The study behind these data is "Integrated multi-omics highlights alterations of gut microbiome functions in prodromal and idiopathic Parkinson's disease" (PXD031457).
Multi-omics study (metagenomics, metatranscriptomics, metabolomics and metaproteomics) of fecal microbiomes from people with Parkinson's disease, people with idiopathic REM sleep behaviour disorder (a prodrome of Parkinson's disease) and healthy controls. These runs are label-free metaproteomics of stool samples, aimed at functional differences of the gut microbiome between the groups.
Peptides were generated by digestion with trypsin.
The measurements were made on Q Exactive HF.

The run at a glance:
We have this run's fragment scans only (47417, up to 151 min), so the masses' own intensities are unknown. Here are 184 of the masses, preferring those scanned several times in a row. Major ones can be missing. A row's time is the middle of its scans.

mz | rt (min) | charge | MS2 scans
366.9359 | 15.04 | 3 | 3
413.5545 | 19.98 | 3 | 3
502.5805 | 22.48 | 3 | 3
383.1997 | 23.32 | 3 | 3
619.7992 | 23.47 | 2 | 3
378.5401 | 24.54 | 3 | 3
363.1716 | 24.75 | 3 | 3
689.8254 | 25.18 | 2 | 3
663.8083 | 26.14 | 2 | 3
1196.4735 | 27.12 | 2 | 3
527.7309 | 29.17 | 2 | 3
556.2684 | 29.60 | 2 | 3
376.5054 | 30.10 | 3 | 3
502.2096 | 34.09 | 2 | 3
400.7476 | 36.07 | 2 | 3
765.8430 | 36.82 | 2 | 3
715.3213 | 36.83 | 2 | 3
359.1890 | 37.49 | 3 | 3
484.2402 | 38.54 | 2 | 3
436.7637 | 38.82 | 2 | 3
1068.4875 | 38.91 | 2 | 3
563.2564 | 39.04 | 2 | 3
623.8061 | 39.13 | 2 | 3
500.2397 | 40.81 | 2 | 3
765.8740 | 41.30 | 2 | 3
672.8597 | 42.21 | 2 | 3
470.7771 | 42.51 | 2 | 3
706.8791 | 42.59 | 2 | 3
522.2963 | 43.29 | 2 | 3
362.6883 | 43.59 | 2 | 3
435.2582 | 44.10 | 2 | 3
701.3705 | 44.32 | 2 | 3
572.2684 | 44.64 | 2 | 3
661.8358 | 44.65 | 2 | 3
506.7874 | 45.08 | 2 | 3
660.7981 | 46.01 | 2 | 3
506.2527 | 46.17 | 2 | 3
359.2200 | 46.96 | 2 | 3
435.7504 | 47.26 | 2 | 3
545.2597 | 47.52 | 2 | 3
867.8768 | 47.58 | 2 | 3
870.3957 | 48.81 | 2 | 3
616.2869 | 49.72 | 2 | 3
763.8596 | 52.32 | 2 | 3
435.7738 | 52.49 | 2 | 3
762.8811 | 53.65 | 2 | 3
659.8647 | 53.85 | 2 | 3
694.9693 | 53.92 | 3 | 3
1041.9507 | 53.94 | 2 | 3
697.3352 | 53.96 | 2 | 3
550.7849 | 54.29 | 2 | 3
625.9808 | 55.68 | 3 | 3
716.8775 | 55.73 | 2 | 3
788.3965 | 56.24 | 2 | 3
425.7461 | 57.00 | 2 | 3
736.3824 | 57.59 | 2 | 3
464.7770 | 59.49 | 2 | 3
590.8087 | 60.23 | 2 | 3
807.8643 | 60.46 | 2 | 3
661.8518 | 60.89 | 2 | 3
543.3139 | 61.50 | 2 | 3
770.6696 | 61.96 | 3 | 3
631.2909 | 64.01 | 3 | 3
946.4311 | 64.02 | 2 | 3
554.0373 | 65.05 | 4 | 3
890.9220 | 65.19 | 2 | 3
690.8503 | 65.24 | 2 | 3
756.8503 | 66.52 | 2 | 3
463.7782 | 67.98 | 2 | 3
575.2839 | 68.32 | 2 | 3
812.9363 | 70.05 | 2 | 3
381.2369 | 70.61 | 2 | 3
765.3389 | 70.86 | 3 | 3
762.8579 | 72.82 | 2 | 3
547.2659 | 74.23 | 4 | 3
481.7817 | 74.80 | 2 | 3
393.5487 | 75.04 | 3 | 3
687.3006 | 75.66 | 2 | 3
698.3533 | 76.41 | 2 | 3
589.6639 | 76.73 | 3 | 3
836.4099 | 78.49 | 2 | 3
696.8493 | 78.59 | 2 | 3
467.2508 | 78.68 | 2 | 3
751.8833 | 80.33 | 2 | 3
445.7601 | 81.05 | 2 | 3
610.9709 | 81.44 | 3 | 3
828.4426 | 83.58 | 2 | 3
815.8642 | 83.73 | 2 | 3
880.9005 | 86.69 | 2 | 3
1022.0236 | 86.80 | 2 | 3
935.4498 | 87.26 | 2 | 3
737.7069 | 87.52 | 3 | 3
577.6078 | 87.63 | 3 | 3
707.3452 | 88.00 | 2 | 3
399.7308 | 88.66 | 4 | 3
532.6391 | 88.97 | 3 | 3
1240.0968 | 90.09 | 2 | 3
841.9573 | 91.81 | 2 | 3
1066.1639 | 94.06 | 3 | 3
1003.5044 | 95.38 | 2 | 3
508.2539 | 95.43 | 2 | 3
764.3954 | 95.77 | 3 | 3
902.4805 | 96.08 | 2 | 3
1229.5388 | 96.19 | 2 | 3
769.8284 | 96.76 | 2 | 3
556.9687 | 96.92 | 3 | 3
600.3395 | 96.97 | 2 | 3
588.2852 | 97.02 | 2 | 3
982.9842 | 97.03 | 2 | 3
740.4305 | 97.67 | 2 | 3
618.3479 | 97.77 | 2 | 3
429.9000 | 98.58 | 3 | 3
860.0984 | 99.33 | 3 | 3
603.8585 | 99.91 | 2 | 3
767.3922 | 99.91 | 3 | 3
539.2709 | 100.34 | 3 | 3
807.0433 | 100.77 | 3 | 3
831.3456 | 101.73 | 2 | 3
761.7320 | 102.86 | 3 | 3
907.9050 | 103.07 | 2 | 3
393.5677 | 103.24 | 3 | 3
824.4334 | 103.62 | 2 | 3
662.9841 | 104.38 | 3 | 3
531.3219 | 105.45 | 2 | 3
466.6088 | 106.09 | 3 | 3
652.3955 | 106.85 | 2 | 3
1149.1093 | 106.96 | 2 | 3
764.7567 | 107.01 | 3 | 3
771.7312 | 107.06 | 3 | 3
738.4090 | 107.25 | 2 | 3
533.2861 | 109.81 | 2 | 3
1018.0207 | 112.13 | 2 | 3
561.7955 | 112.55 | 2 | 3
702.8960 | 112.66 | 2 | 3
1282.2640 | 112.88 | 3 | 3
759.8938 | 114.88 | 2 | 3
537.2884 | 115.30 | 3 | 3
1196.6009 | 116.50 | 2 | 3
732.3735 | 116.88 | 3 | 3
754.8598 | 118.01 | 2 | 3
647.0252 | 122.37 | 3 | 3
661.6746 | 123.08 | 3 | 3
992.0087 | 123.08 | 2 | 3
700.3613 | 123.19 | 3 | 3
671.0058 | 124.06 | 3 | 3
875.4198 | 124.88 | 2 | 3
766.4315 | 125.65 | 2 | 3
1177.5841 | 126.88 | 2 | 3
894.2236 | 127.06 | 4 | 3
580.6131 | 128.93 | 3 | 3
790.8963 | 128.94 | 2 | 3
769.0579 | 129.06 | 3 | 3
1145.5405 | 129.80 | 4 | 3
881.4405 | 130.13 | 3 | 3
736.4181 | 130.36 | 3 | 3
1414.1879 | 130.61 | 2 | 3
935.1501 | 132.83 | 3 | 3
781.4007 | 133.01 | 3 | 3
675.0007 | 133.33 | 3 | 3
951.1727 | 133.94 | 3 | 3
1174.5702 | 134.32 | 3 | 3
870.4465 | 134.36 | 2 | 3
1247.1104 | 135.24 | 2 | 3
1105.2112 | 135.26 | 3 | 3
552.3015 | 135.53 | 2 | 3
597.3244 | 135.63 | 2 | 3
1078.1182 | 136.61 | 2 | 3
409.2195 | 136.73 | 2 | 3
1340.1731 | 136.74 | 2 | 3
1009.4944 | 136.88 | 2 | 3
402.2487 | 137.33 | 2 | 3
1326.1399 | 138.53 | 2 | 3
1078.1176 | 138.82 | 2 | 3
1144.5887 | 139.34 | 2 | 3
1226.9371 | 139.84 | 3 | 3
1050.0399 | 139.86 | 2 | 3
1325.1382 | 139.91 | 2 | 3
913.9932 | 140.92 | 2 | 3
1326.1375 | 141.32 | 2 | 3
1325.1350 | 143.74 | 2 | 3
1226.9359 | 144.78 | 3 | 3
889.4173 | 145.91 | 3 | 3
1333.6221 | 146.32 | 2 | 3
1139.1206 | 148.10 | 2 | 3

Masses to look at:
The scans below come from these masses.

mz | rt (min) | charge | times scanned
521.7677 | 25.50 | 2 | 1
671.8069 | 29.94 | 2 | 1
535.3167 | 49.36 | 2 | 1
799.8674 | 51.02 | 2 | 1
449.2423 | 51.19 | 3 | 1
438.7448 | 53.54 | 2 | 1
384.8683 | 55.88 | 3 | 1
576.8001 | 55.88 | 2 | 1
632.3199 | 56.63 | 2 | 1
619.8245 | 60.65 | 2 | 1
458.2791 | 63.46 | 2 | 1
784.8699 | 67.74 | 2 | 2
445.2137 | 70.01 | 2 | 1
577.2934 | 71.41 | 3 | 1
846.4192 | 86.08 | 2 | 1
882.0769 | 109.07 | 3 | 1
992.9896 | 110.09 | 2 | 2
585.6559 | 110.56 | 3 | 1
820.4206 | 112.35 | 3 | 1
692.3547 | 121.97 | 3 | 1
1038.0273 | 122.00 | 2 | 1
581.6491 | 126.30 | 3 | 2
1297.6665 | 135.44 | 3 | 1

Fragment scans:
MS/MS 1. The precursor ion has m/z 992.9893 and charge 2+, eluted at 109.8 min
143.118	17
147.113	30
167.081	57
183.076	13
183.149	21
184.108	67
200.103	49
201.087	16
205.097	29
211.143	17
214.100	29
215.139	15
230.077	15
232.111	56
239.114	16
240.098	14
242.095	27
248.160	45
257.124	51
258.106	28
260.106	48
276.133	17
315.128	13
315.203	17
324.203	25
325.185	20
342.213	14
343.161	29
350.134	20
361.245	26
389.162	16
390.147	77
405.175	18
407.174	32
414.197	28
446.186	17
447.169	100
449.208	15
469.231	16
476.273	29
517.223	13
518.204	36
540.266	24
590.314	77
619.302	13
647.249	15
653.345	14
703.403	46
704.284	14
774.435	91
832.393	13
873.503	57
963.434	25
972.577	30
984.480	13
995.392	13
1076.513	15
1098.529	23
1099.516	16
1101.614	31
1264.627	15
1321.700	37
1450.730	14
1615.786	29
Call: QAGIPLEEAIMC[Carbamidomethyl]ATANPAK, moderate
Peak identities: 147.113 -> y(1), 315.203 -> y(3), 832.393 -> y(8), 963.434 -> y(9), 1076.513 -> y(10), 1615.786 -> y(15), 200.103 -> b(2), 257.124 -> b(3), 183.076 -> b(2)-NH3, 239.114 -> b(3)-H2O, 240.098 -> b(3)-NH3, 984.480 -> precursor-NH3++

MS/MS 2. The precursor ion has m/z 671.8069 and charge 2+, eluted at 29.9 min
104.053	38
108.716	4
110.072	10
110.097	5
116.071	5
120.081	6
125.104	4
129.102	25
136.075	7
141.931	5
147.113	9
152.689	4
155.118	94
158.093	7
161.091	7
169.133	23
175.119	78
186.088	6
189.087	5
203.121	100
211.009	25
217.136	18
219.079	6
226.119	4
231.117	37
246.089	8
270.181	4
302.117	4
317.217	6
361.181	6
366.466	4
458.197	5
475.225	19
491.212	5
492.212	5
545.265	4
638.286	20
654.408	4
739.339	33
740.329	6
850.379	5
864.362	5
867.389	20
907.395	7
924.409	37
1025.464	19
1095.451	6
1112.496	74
Call: VMSTGQTYNADR, very strong
Peak identities: 175.119 -> y(1), 361.181 -> y(3), 475.225 -> y(4), 638.286 -> y(5), 739.339 -> y(6), 867.389 -> y(7), 924.409 -> y(8), 1025.464 -> y(9), 1112.496 -> y(10), 231.117 -> b(2), 158.093 -> y(1)-NH3, 458.197 -> y(4)-NH3, 907.395 -> y(8)-NH3, 1095.451 -> y(10)-NH3, 850.379 -> b(8)-H2O, 203.121 -> a(2), 161.091 -> internal ST-CO, 186.088 -> internal GQ, 189.087 -> internal ST, 219.079 -> internal MS, 104.053 -> immonium M, 136.075 -> immonium Y

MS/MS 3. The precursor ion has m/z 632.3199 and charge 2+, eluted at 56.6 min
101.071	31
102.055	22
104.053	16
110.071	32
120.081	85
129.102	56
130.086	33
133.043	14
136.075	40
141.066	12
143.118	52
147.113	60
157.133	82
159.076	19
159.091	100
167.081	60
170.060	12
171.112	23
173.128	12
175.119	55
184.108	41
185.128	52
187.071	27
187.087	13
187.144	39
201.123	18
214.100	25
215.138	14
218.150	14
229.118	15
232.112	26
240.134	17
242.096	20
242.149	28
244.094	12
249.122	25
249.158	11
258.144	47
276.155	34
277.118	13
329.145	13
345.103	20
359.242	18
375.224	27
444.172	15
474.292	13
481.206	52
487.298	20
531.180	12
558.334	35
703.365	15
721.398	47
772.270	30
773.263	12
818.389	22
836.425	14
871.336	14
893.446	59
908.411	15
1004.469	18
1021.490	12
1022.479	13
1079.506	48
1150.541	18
Call: LAGEGDYAQALR, very strong
Peak identities: 175.119 -> y(1), 359.242 -> y(3), 487.298 -> y(4), 558.334 -> y(5), 721.398 -> y(6), 836.425 -> y(7), 893.446 -> y(8), 1022.479 -> y(9), 1079.506 -> y(10), 1150.541 -> y(11), 185.128 -> b(2), 242.149 -> b(3), 1004.469 -> y(9)-H2O, 157.133 -> a(2), 244.094 -> internal GEG, 101.071 -> immonium Q, 102.055 -> immonium E, 136.075 -> immonium Y
Apparently also in the isolation window: QMWDNDVVEK, charge 2, m/z 632.29; its peaks: 147.113 -> y(1), 276.155 -> y(2), 375.224 -> y(3), 474.292 -> y(4), 703.365 -> y(6), 818.389 -> y(7)

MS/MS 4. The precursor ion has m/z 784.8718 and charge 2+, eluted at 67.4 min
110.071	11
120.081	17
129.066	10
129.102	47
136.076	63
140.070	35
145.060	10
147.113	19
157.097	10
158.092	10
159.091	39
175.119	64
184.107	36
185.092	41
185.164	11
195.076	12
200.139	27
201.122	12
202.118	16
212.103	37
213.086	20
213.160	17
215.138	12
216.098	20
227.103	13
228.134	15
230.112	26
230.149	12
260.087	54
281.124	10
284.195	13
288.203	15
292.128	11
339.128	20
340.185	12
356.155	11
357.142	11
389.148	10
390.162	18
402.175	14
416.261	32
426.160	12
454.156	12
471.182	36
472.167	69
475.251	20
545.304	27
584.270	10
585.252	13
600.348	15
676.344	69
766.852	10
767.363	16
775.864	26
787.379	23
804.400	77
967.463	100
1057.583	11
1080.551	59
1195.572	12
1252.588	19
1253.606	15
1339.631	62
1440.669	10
Call: QTSGDLYQMEQIR, very strong
Peak identities: 175.119 -> y(1), 288.203 -> y(2), 416.261 -> y(3), 545.304 -> y(4), 676.344 -> y(5), 804.400 -> y(6), 967.463 -> y(7), 1080.551 -> y(8), 1195.572 -> y(9), 1252.588 -> y(10), 1339.631 -> y(11), 1440.669 -> y(12), 230.112 -> b(2), 158.092 -> y(1)-NH3, 787.379 -> y(6)-NH3, 212.103 -> b(2)-H2O, 213.086 -> b(2)-NH3, 356.155 -> b(4)-H2O, 357.142 -> b(4)-NH3, 471.182 -> b(5)-H2O, 472.167 -> b(5)-NH3, 584.270 -> b(6)-H2O, 585.252 -> b(6)-NH3, 202.118 -> a(2), 775.864 -> precursor-H2O++, 145.060 -> internal SG, 260.087 -> internal SGD, 292.128 -> internal YQ, 389.148 -> internal QME, 136.076 -> immonium Y

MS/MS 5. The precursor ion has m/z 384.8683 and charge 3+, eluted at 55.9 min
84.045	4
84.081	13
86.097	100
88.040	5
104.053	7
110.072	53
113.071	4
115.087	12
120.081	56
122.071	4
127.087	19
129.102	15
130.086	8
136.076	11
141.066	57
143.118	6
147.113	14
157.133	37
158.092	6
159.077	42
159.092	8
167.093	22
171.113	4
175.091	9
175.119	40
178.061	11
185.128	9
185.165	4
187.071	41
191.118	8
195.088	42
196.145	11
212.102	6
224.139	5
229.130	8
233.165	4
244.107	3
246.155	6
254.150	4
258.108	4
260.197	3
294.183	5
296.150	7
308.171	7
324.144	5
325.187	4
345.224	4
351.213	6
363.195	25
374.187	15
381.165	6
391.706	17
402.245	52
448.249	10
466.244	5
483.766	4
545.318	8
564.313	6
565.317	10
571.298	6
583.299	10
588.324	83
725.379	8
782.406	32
Call: ADALGHWGVAR, very strong
Peak identities: 175.119 -> y(1), 246.155 -> y(2), 345.224 -> y(3), 402.245 -> y(4), 588.324 -> y(5), 725.379 -> y(6), 363.195 -> y(6)++, 782.406 -> y(7), 391.706 -> y(7)++, 448.249 -> y(8)++, 483.766 -> y(9)++, 187.071 -> b(2), 258.108 -> b(3), 158.092 -> y(1)-NH3, 229.130 -> y(2)-NH3, 571.298 -> y(5)-NH3, 159.077 -> a(2), 143.118 -> internal LG-CO, 157.133 -> internal AL-CO, 167.093 -> internal GH-CO, 171.113 -> internal LG, 185.128 -> internal AL, 195.088 -> internal GH, 244.107 -> internal WG, 296.150 -> internal HW-CO, 308.171 -> internal LGH, 324.144 -> internal HW, 381.165 -> internal GHW, 86.097 -> immonium L/I, 88.040 -> immonium D, 110.072 -> immonium H, 159.092 -> immonium W

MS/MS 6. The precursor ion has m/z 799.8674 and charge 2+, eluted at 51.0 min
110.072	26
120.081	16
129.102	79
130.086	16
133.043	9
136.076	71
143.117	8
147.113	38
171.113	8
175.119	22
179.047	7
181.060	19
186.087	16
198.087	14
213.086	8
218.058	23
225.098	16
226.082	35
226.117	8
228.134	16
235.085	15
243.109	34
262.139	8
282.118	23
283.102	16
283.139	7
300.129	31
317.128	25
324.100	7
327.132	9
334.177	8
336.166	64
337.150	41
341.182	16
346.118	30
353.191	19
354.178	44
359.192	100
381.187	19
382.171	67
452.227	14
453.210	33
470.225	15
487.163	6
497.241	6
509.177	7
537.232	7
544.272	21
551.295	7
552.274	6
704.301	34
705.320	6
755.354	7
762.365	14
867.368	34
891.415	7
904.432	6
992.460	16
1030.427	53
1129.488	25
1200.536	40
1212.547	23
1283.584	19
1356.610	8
Call: QNGVAVYYC[Carbamidomethyl]GQPDK, very strong
Peak identities: 147.113 -> y(1), 262.139 -> y(2), 359.192 -> y(3), 544.272 -> y(5), 704.301 -> y(6), 867.368 -> y(7), 1030.427 -> y(8), 1129.488 -> y(9), 1200.536 -> y(10), 1356.610 -> y(12), 243.109 -> b(2), 300.129 -> b(3), 129.102 -> y(1)-H2O, 130.086 -> y(1)-NH3, 341.182 -> y(3)-H2O, 470.225 -> y(4)-NH3, 225.098 -> b(2)-H2O, 226.082 -> b(2)-NH3, 282.118 -> b(3)-H2O, 283.102 -> b(3)-NH3, 381.187 -> b(4)-H2O, 382.171 -> b(4)-NH3, 452.227 -> b(5)-H2O, 453.210 -> b(5)-NH3, 551.295 -> b(6)-H2O, 552.274 -> b(6)-NH3, 143.117 -> internal VA-CO, 171.113 -> internal VA, 186.087 -> internal GQ, 213.086 -> internal PD, 218.058 -> internal C[Carbamidomethyl]G, 226.117 -> internal QP, 228.134 -> internal GVA, 283.139 -> internal GQP, 324.100 -> internal YC[Carbamidomethyl], 327.132 -> internal YY, 334.177 -> internal AVY, 346.118 -> internal C[Carbamidomethyl]GQ, 487.163 -> internal YYC[Carbamidomethyl], 497.241 -> internal AVYY, 133.043 -> immonium C(cam), 136.076 -> immonium Y

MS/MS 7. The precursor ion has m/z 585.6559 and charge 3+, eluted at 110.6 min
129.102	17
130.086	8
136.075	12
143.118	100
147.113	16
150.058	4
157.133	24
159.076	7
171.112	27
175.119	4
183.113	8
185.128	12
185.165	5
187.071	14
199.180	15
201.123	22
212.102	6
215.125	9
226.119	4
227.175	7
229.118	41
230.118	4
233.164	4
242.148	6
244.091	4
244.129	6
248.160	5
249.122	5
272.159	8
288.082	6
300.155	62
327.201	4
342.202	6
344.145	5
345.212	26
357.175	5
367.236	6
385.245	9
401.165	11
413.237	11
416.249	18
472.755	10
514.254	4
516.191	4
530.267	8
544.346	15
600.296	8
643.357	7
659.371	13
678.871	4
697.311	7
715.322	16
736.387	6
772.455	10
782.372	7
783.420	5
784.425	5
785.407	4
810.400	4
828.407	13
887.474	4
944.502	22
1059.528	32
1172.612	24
Call: unknown

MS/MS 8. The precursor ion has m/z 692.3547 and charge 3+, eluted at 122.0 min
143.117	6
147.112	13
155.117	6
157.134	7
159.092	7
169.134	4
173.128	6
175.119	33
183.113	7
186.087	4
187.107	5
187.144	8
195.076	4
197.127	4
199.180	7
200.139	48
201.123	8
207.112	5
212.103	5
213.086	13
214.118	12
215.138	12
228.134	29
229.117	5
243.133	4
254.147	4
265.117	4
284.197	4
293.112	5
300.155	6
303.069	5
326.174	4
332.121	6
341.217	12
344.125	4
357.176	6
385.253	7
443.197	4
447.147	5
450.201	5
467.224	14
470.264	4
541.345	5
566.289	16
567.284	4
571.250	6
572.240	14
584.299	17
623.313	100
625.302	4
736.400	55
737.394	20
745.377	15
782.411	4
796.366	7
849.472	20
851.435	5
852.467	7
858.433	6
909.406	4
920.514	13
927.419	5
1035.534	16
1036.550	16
Call: NILENPDMLDALIGVYER, very strong
Peak identities: 175.119 -> y(1), 467.224 -> y(3), 566.289 -> y(4), 623.313 -> y(5), 736.400 -> y(6), 849.472 -> y(7), 920.514 -> y(8), 1035.534 -> y(9), 228.134 -> b(2), 341.217 -> b(3), 470.264 -> b(4), 584.299 -> b(5), 927.419 -> b(8), 450.201 -> y(3)-NH3, 567.284 -> b(5)-NH3, 909.406 -> b(8)-H2O, 200.139 -> a(2), 201.123 -> internal LD-CO, 212.103 -> internal NP, 213.086 -> internal PD, 215.138 -> internal LE-CO, 229.117 -> internal LD, 243.133 -> internal LE, 265.117 -> internal YE-CO, 284.197 -> internal LIG, 293.112 -> internal YE, 300.155 -> internal LDA, 344.125 -> internal PDM, 357.176 -> internal LEN, 572.240 -> internal PDMLD

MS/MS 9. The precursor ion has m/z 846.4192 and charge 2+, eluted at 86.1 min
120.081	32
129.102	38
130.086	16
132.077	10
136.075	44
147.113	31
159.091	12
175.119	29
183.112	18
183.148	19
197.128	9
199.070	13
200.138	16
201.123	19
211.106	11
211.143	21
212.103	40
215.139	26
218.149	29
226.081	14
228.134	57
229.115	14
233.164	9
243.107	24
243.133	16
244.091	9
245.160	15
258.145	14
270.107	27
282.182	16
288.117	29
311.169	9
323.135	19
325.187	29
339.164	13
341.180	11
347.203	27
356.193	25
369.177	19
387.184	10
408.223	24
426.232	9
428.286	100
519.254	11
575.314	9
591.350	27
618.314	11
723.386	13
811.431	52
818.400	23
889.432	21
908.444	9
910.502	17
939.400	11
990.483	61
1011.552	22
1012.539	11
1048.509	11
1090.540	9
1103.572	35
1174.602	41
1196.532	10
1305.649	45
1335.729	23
Call: ESAVMAITANELDTAR, very strong
Peak identities: 175.119 -> y(1), 347.203 -> y(3), 575.314 -> y(5), 818.400 -> y(7), 889.432 -> y(8), 990.483 -> y(9), 1103.572 -> y(10), 1174.602 -> y(11), 1305.649 -> y(12), 288.117 -> b(3), 387.184 -> b(4), 199.070 -> b(2)-H2O, 270.107 -> b(3)-H2O, 369.177 -> b(4)-H2O, 258.145 -> internal SAV

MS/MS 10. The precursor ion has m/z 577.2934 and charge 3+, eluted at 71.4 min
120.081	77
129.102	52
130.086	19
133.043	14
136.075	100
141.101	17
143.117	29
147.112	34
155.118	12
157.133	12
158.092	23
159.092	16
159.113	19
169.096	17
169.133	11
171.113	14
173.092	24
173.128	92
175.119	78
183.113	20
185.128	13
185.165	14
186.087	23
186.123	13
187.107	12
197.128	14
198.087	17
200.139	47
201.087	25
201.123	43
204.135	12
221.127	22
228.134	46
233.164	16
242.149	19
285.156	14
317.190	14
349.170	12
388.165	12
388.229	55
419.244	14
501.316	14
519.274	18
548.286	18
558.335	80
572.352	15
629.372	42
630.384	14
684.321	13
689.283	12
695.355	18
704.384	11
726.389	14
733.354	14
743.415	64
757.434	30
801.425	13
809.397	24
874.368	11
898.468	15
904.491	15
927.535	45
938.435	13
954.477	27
Call: MGAQTAEANINAGIAAAR, very strong
Peak identities: 175.119 -> y(1), 317.190 -> y(3), 388.229 -> y(4), 501.316 -> y(5), 558.335 -> y(6), 629.372 -> y(7), 743.415 -> y(8), 388.165 -> b(4), 689.283 -> b(7), 874.368 -> b(9), 158.092 -> y(1)-NH3, 726.389 -> y(8)-NH3, 242.149 -> internal AGI

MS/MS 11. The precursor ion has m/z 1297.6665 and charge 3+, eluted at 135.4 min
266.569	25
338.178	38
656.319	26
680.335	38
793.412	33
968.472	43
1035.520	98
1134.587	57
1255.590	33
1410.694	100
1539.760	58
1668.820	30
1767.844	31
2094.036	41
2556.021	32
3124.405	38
Call: AGTPLSDGSVTPGDILAIMGPTAVQ[Deamidated]EYIVNQIQDVYR isolated at M+1, weak; or AGTPLSDGSVTPGDILAIMGPTAVQEYIVNQIQDVYR isolated at M+2, very weak
Peak identities, assuming the first: 338.178 -> y(2), 680.335 -> y(5), 793.412 -> y(6), 1035.520 -> y(8), 1134.587 -> y(9), 1539.760 -> y(12), 1668.820 -> y(13), 2094.036 -> y(18), 1255.590 -> b(14), 968.472 -> b(11)-H2O

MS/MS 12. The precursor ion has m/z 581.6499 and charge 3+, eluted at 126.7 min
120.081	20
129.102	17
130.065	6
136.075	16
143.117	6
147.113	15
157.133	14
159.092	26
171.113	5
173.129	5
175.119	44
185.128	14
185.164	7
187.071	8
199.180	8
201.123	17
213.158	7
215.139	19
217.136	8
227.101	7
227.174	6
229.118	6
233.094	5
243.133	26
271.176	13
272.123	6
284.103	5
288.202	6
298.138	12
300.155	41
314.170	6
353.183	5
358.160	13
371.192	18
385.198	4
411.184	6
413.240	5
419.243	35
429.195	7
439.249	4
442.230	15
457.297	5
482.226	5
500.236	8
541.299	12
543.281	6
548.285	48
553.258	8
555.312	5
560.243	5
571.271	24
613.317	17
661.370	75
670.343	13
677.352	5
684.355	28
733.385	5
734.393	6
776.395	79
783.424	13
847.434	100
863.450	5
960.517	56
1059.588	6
Call: no peptide assigned

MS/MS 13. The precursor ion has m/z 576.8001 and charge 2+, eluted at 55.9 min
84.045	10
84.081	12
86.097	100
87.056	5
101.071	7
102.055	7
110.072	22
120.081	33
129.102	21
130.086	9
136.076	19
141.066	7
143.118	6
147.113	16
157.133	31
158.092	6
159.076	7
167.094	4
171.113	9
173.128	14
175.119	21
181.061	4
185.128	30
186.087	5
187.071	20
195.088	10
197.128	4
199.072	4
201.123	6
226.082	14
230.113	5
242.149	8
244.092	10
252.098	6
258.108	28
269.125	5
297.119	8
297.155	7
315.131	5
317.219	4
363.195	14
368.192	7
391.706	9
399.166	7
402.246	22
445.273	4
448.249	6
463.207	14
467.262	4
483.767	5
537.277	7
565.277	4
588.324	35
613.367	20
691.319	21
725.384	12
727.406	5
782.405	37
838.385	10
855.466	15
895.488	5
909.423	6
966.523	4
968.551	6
The same neutral mass as scan 5, in a different charge state and at about the same time. The peaks in common include that scan's y(4), y(5), y(6), y(6)++, y(7), y(7)++, y(8)++ and y(9)++.
Call: ADALGHWGVAR, very strong
Peak identities: 175.119 -> y(1), 402.246 -> y(4), 588.324 -> y(5), 725.384 -> y(6), 363.195 -> y(6)++, 782.405 -> y(7), 391.706 -> y(7)++, 895.488 -> y(8), 448.249 -> y(8)++, 966.523 -> y(9), 483.767 -> y(9)++, 187.071 -> b(2), 258.108 -> b(3), 565.277 -> b(6), 158.092 -> y(1)-NH3, 159.076 -> a(2), 230.113 -> a(3), 537.277 -> a(6), 143.118 -> internal LG-CO, 157.133 -> internal AL-CO, 167.094 -> internal GH-CO, 171.113 -> internal LG, 185.128 -> internal AL, 195.088 -> internal GH, 242.149 -> internal ALG, 86.097 -> immonium L/I, 110.072 -> immonium H

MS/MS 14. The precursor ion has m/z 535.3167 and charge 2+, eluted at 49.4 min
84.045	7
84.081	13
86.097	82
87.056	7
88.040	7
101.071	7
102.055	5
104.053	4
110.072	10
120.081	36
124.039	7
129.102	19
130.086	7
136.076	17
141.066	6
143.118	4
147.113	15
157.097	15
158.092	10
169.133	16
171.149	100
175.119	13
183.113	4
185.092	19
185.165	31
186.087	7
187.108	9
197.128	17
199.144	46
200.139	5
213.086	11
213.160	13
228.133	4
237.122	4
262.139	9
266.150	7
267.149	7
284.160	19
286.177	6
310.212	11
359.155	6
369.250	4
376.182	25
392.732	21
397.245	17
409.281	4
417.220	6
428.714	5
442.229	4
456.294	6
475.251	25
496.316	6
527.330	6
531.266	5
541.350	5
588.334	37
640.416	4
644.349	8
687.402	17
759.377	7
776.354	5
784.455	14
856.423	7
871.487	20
Call: VVSPVLVNDK, very strong
Peak identities: 147.113 -> y(1), 262.139 -> y(2), 376.182 -> y(3), 475.251 -> y(4), 588.334 -> y(5), 687.402 -> y(6), 784.455 -> y(7), 392.732 -> y(7)++, 871.487 -> y(8), 199.144 -> b(2), 286.177 -> b(3), 129.102 -> y(1)-H2O, 130.086 -> y(1)-NH3, 359.155 -> y(3)-NH3, 171.149 -> a(2), 157.097 -> internal SP-CO, 169.133 -> internal PV-CO, 185.092 -> internal SP, 185.165 -> internal VL-CO, 187.108 -> internal VS, 197.128 -> internal PV, 213.160 -> internal VL, 266.150 -> internal VSP-H2O, 284.160 -> internal VSP, 310.212 -> internal PVL, 397.245 -> internal SPVL, 409.281 -> internal PVLV, 442.229 -> internal LVND, 84.081 -> immonium K-NH3, 86.097 -> immonium L/I, 87.056 -> immonium N, 88.040 -> immonium D

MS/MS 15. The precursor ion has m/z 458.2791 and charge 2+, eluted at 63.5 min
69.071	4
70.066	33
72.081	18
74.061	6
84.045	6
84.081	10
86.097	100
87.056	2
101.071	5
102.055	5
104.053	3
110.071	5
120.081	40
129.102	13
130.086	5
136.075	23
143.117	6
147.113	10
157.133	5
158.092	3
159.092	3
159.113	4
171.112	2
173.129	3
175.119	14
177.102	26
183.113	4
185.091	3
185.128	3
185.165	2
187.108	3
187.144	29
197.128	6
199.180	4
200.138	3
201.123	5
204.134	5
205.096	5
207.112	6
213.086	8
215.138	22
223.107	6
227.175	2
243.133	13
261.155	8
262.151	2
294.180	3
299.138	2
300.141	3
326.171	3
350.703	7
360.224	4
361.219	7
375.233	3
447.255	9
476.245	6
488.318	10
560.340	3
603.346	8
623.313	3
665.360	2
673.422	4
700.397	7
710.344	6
Call: IELISVGGK, very strong
Peak identities: 147.113 -> y(1), 204.134 -> y(2), 261.155 -> y(3), 360.224 -> y(4), 447.255 -> y(5), 560.340 -> y(6), 673.422 -> y(7), 243.133 -> b(2), 129.102 -> y(1)-H2O, 130.086 -> y(1)-NH3, 187.108 -> y(2)-NH3, 215.138 -> a(2), 72.081 -> immonium V, 84.045 -> immonium E-H2O, 84.081 -> immonium K-NH3, 86.097 -> immonium L/I, 102.055 -> immonium E

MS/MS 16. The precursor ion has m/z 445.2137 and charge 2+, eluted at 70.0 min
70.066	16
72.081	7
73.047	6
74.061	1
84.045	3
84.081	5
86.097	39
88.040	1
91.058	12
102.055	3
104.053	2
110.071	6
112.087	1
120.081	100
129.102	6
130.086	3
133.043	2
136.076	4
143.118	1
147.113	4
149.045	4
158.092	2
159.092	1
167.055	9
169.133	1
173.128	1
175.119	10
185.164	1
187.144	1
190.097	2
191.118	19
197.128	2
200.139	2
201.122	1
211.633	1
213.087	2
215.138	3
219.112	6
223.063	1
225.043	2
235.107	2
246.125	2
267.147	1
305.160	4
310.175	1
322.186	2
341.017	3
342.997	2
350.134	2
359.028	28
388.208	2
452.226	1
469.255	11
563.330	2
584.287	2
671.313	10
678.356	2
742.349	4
Call: FASDFFR, very strong
Peak identities: 175.119 -> y(1), 322.186 -> y(2), 469.255 -> y(3), 584.287 -> y(4), 671.313 -> y(5), 742.349 -> y(6), 219.112 -> b(2), 158.092 -> y(1)-NH3, 305.160 -> y(2)-NH3, 452.226 -> y(3)-NH3, 191.118 -> a(2), 350.134 -> internal SDF, 88.040 -> immonium D, 112.087 -> immonium R-NH3, 120.081 -> immonium F

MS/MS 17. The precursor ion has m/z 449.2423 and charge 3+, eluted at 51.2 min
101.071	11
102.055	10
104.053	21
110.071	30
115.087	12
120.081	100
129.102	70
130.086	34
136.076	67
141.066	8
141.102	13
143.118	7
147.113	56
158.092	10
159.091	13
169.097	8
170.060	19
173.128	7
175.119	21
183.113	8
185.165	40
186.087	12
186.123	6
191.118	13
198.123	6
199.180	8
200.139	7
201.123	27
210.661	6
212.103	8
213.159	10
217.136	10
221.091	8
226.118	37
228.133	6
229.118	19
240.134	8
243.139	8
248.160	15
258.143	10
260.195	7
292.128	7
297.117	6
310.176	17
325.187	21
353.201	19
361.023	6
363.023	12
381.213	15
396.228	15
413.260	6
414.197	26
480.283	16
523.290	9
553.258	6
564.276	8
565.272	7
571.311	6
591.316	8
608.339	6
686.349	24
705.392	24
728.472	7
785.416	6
Call: VEANVGAPQVAYK, very strong
Peak identities: 147.113 -> y(1), 310.176 -> y(2), 381.213 -> y(3), 480.283 -> y(4), 608.339 -> y(5), 705.392 -> y(6), 353.201 -> y(6)++, 229.118 -> b(2), 414.197 -> b(4), 129.102 -> y(1)-H2O, 130.086 -> y(1)-NH3, 591.316 -> y(5)-NH3, 553.258 -> b(6)-NH3, 201.123 -> a(2), 226.118 -> internal GAP, 228.133 -> internal VGA, 325.187 -> internal PQV, 101.071 -> immonium Q, 102.055 -> immonium E, 136.076 -> immonium Y

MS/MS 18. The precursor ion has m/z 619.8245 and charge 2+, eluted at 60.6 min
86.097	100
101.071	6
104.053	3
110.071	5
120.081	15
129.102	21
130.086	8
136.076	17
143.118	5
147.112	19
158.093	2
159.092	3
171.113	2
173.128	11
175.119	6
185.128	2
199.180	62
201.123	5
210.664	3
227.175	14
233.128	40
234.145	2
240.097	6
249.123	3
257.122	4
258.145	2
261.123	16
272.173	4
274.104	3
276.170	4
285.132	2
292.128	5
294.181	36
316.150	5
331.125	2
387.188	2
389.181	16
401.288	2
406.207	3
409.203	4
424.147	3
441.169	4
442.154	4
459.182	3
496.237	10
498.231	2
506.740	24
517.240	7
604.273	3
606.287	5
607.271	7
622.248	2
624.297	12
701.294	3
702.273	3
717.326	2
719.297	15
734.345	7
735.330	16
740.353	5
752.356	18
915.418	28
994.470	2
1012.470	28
Call: ILPYQQSDFK, very strong
Peak identities: 147.112 -> y(1), 294.181 -> y(2), 409.203 -> y(3), 496.237 -> y(4), 624.297 -> y(5), 752.356 -> y(6), 915.418 -> y(7), 1012.470 -> y(8), 506.740 -> y(8)++, 227.175 -> b(2), 129.102 -> y(1)-H2O, 130.086 -> y(1)-NH3, 276.170 -> y(2)-H2O, 606.287 -> y(5)-H2O, 607.271 -> y(5)-NH3, 734.345 -> y(6)-H2O, 735.330 -> y(6)-NH3, 994.470 -> y(8)-H2O, 498.231 -> y(8)-NH3++, 199.180 -> a(2), 233.128 -> internal PY-CO, 257.122 -> internal QQ, 261.123 -> internal PY, 292.128 -> internal YQ, 331.125 -> internal QSD, 389.181 -> internal PYQ, 459.182 -> internal QQSD, 517.240 -> internal PYQQ, 604.273 -> internal PYQQS, 719.297 -> internal PYQQSD, 86.097 -> immonium L/I, 101.071 -> immonium Q, 120.081 -> immonium F, 136.076 -> immonium Y

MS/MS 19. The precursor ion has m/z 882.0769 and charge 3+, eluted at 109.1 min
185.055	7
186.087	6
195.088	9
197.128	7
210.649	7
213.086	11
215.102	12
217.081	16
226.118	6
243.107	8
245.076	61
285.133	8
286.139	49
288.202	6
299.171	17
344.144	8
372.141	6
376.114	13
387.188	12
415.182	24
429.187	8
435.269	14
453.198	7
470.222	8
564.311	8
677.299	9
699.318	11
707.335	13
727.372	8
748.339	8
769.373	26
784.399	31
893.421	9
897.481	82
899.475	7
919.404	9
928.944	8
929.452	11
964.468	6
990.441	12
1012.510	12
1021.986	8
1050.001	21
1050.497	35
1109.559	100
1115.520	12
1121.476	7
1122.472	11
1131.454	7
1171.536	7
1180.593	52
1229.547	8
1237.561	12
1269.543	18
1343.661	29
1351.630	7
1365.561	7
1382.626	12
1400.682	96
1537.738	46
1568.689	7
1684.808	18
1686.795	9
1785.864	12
Call: AVDEMGNAATFHGYAPDLGYEFLR, very strong
Peak identities: 288.202 -> y(2), 435.269 -> y(3), 564.311 -> y(4), 727.372 -> y(5), 784.399 -> y(6), 897.481 -> y(7), 1012.510 -> y(8), 1109.559 -> y(9), 1180.593 -> y(10), 1343.661 -> y(11), 1400.682 -> y(12), 1537.738 -> y(13), 769.373 -> y(13)++, 1684.808 -> y(14), 1785.864 -> y(15), 928.944 -> y(16)++, 964.468 -> y(17)++, 1050.001 -> y(19)++, 1115.520 -> y(20)++, 1237.561 -> y(22)++, 286.139 -> b(3), 415.182 -> b(4), 1171.536 -> y(21)-NH3++, 387.188 -> a(4), 186.087 -> internal NA, 195.088 -> internal HG, 213.086 -> internal PD, 215.102 -> internal VD, 217.081 -> internal DE-CO, 243.107 -> internal GNA, 245.076 -> internal DE, 285.133 -> internal FH, 344.144 -> internal VDE, 376.114 -> internal DEM, 429.187 -> internal HGYA, 929.452 -> y(16)++ 13C, 1050.497 -> y(19)++ 13C

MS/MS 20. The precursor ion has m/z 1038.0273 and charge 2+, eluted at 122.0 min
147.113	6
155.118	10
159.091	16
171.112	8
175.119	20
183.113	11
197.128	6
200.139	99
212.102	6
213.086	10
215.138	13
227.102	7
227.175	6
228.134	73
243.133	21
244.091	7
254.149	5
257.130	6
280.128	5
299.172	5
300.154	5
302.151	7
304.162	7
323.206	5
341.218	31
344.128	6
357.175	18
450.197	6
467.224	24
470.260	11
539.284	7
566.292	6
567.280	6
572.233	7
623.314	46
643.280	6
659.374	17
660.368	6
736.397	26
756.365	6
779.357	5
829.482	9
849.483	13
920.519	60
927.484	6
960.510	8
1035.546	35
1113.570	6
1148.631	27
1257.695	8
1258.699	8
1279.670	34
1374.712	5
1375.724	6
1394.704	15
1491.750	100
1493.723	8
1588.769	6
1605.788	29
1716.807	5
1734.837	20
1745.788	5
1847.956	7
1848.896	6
Same neutral mass as scan 8, at another charge and at about the same time. Recurring here: scan 8's y(1), y(3), y(4), y(5), y(6), y(7), y(8) and y(9).
Call: NILENPDMLDALIGVYER, very strong
Peak identities: 175.119 -> y(1), 304.162 -> y(2), 467.224 -> y(3), 566.292 -> y(4), 623.314 -> y(5), 736.397 -> y(6), 849.483 -> y(7), 920.519 -> y(8), 1035.546 -> y(9), 1148.631 -> y(10), 1279.670 -> y(11), 1394.704 -> y(12), 1491.750 -> y(13), 1605.788 -> y(14), 1734.837 -> y(15), 228.134 -> b(2), 341.218 -> b(3), 470.260 -> b(4), 450.197 -> y(3)-NH3, 1588.769 -> y(14)-NH3, 323.206 -> b(3)-H2O, 567.280 -> b(5)-NH3, 779.357 -> b(7)-NH3, 200.139 -> a(2), 171.112 -> internal IG, 212.102 -> internal NP, 213.086 -> internal PD, 215.138 -> internal LE-CO, 227.175 -> internal IL, 243.133 -> internal LE, 244.091 -> internal EN, 300.154 -> internal LDA, 344.128 -> internal PDM, 357.175 -> internal LEN, 643.280 -> internal PDMLDA

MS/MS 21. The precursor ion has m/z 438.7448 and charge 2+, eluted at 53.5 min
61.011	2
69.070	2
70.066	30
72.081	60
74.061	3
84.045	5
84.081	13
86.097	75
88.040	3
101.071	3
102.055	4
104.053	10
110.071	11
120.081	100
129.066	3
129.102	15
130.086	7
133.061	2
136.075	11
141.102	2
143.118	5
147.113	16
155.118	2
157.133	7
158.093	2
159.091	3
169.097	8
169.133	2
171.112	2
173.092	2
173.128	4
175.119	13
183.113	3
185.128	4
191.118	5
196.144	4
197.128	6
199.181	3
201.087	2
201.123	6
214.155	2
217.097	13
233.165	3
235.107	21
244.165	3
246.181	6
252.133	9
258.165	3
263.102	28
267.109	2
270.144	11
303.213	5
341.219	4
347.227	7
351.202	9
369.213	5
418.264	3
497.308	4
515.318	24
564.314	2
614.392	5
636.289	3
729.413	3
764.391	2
Call: none found

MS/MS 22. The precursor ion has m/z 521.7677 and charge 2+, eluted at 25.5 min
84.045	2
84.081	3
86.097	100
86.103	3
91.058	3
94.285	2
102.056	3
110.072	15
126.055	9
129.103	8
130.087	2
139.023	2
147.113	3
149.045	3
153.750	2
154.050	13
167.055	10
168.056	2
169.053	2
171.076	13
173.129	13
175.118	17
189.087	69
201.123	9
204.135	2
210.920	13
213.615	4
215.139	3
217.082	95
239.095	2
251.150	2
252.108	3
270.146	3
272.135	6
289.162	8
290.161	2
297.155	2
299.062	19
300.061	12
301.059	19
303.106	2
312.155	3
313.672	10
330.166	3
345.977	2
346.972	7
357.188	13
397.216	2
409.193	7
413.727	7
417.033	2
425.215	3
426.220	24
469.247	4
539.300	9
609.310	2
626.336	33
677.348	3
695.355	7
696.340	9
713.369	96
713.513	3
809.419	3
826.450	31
Call: SEISSLHNR, very strong
Peak identities: 175.118 -> y(1), 289.162 -> y(2), 426.220 -> y(3), 539.300 -> y(4), 626.336 -> y(5), 313.672 -> y(5)++, 713.369 -> y(6), 357.188 -> y(6)++, 826.450 -> y(7), 413.727 -> y(7)++, 217.082 -> b(2), 330.166 -> b(3), 272.135 -> y(2)-NH3, 409.193 -> y(3)-NH3, 609.310 -> y(5)-NH3, 695.355 -> y(6)-H2O, 696.340 -> y(6)-NH3, 809.419 -> y(7)-NH3, 469.247 -> y(8)-H2O++, 312.155 -> b(3)-H2O, 189.087 -> a(2), 173.129 -> internal IS-CO, 201.123 -> internal IS, 251.150 -> internal LH, 252.108 -> internal HN, 425.215 -> internal SSLH, 84.045 -> immonium E-H2O, 86.097 -> immonium L/I, 102.056 -> immonium E, 110.072 -> immonium H

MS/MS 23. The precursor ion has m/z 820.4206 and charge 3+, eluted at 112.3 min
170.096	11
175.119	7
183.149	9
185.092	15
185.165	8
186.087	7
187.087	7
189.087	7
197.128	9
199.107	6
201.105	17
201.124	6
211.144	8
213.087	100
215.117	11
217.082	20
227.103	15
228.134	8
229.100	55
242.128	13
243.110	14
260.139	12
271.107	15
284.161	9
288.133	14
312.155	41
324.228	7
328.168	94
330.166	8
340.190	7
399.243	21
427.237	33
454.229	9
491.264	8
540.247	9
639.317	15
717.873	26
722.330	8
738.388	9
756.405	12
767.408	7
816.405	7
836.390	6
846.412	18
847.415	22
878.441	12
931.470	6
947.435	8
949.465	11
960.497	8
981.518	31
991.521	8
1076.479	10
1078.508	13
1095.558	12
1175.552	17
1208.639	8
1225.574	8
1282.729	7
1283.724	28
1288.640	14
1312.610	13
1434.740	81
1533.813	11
Call: WTPDVPMVVPEINPQHMEVIK, strong
Peak identities: 756.405 -> y(6), 981.518 -> y(8), 491.264 -> y(8)++, 1095.558 -> y(9), 1208.639 -> y(10), 1434.740 -> y(12), 717.873 -> y(12)++, 1533.813 -> y(13), 767.408 -> y(13)++, 288.133 -> b(2), 738.388 -> y(6)-H2O, 260.139 -> a(2), 312.155 -> internal PDV, 328.168 -> internal VPM, 427.237 -> internal VPMV, 454.229 -> internal PEIN, 540.247 -> internal PDVPM, 639.317 -> internal PDVPMV, 722.330 -> internal PQHMEV
Apparently also in the isolation window: SELSFEQMLEDSVK, charge 2, m/z 821.39; its peaks: 217.082 -> b(2), 330.166 -> b(3), 949.465 -> y(8), 1078.508 -> y(9), 1225.574 -> y(10), 1312.610 -> y(11)

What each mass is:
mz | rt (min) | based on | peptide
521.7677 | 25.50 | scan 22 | SEISSLHNR
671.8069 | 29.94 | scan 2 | VMSTGQTYNADR
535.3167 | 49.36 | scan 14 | VVSPVLVNDK
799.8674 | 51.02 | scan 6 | QNGVAVYYC[Carbamidomethyl]GQPDK
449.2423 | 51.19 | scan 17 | VEANVGAPQVAYK
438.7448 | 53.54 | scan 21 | unassigned
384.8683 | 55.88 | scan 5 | ADALGHWGVAR
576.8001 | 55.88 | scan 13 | ADALGHWGVAR
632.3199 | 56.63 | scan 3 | LAGEGDYAQALR
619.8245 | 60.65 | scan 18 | ILPYQQSDFK
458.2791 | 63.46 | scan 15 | IELISVGGK
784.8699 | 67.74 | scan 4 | QTSGDLYQMEQIR
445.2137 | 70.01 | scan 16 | FASDFFR
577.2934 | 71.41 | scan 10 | MGAQTAEANINAGIAAAR
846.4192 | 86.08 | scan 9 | ESAVMAITANELDTAR
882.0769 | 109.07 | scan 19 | AVDEMGNAATFHGYAPDLGYEFLR
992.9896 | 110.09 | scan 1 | QAGIPLEEAIMC[Carbamidomethyl]ATANPAK (uncertain)
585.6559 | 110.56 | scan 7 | unassigned
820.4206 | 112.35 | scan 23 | WTPDVPMVVPEINPQHMEVIK
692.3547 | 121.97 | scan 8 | NILENPDMLDALIGVYER
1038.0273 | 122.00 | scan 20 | NILENPDMLDALIGVYER
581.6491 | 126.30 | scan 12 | unassigned
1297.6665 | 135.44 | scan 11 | AGTPLSDGSVTPGDILAIMGPTAVQ[Deamidated]EYIVNQIQDVYR isolated at M+1 (uncertain)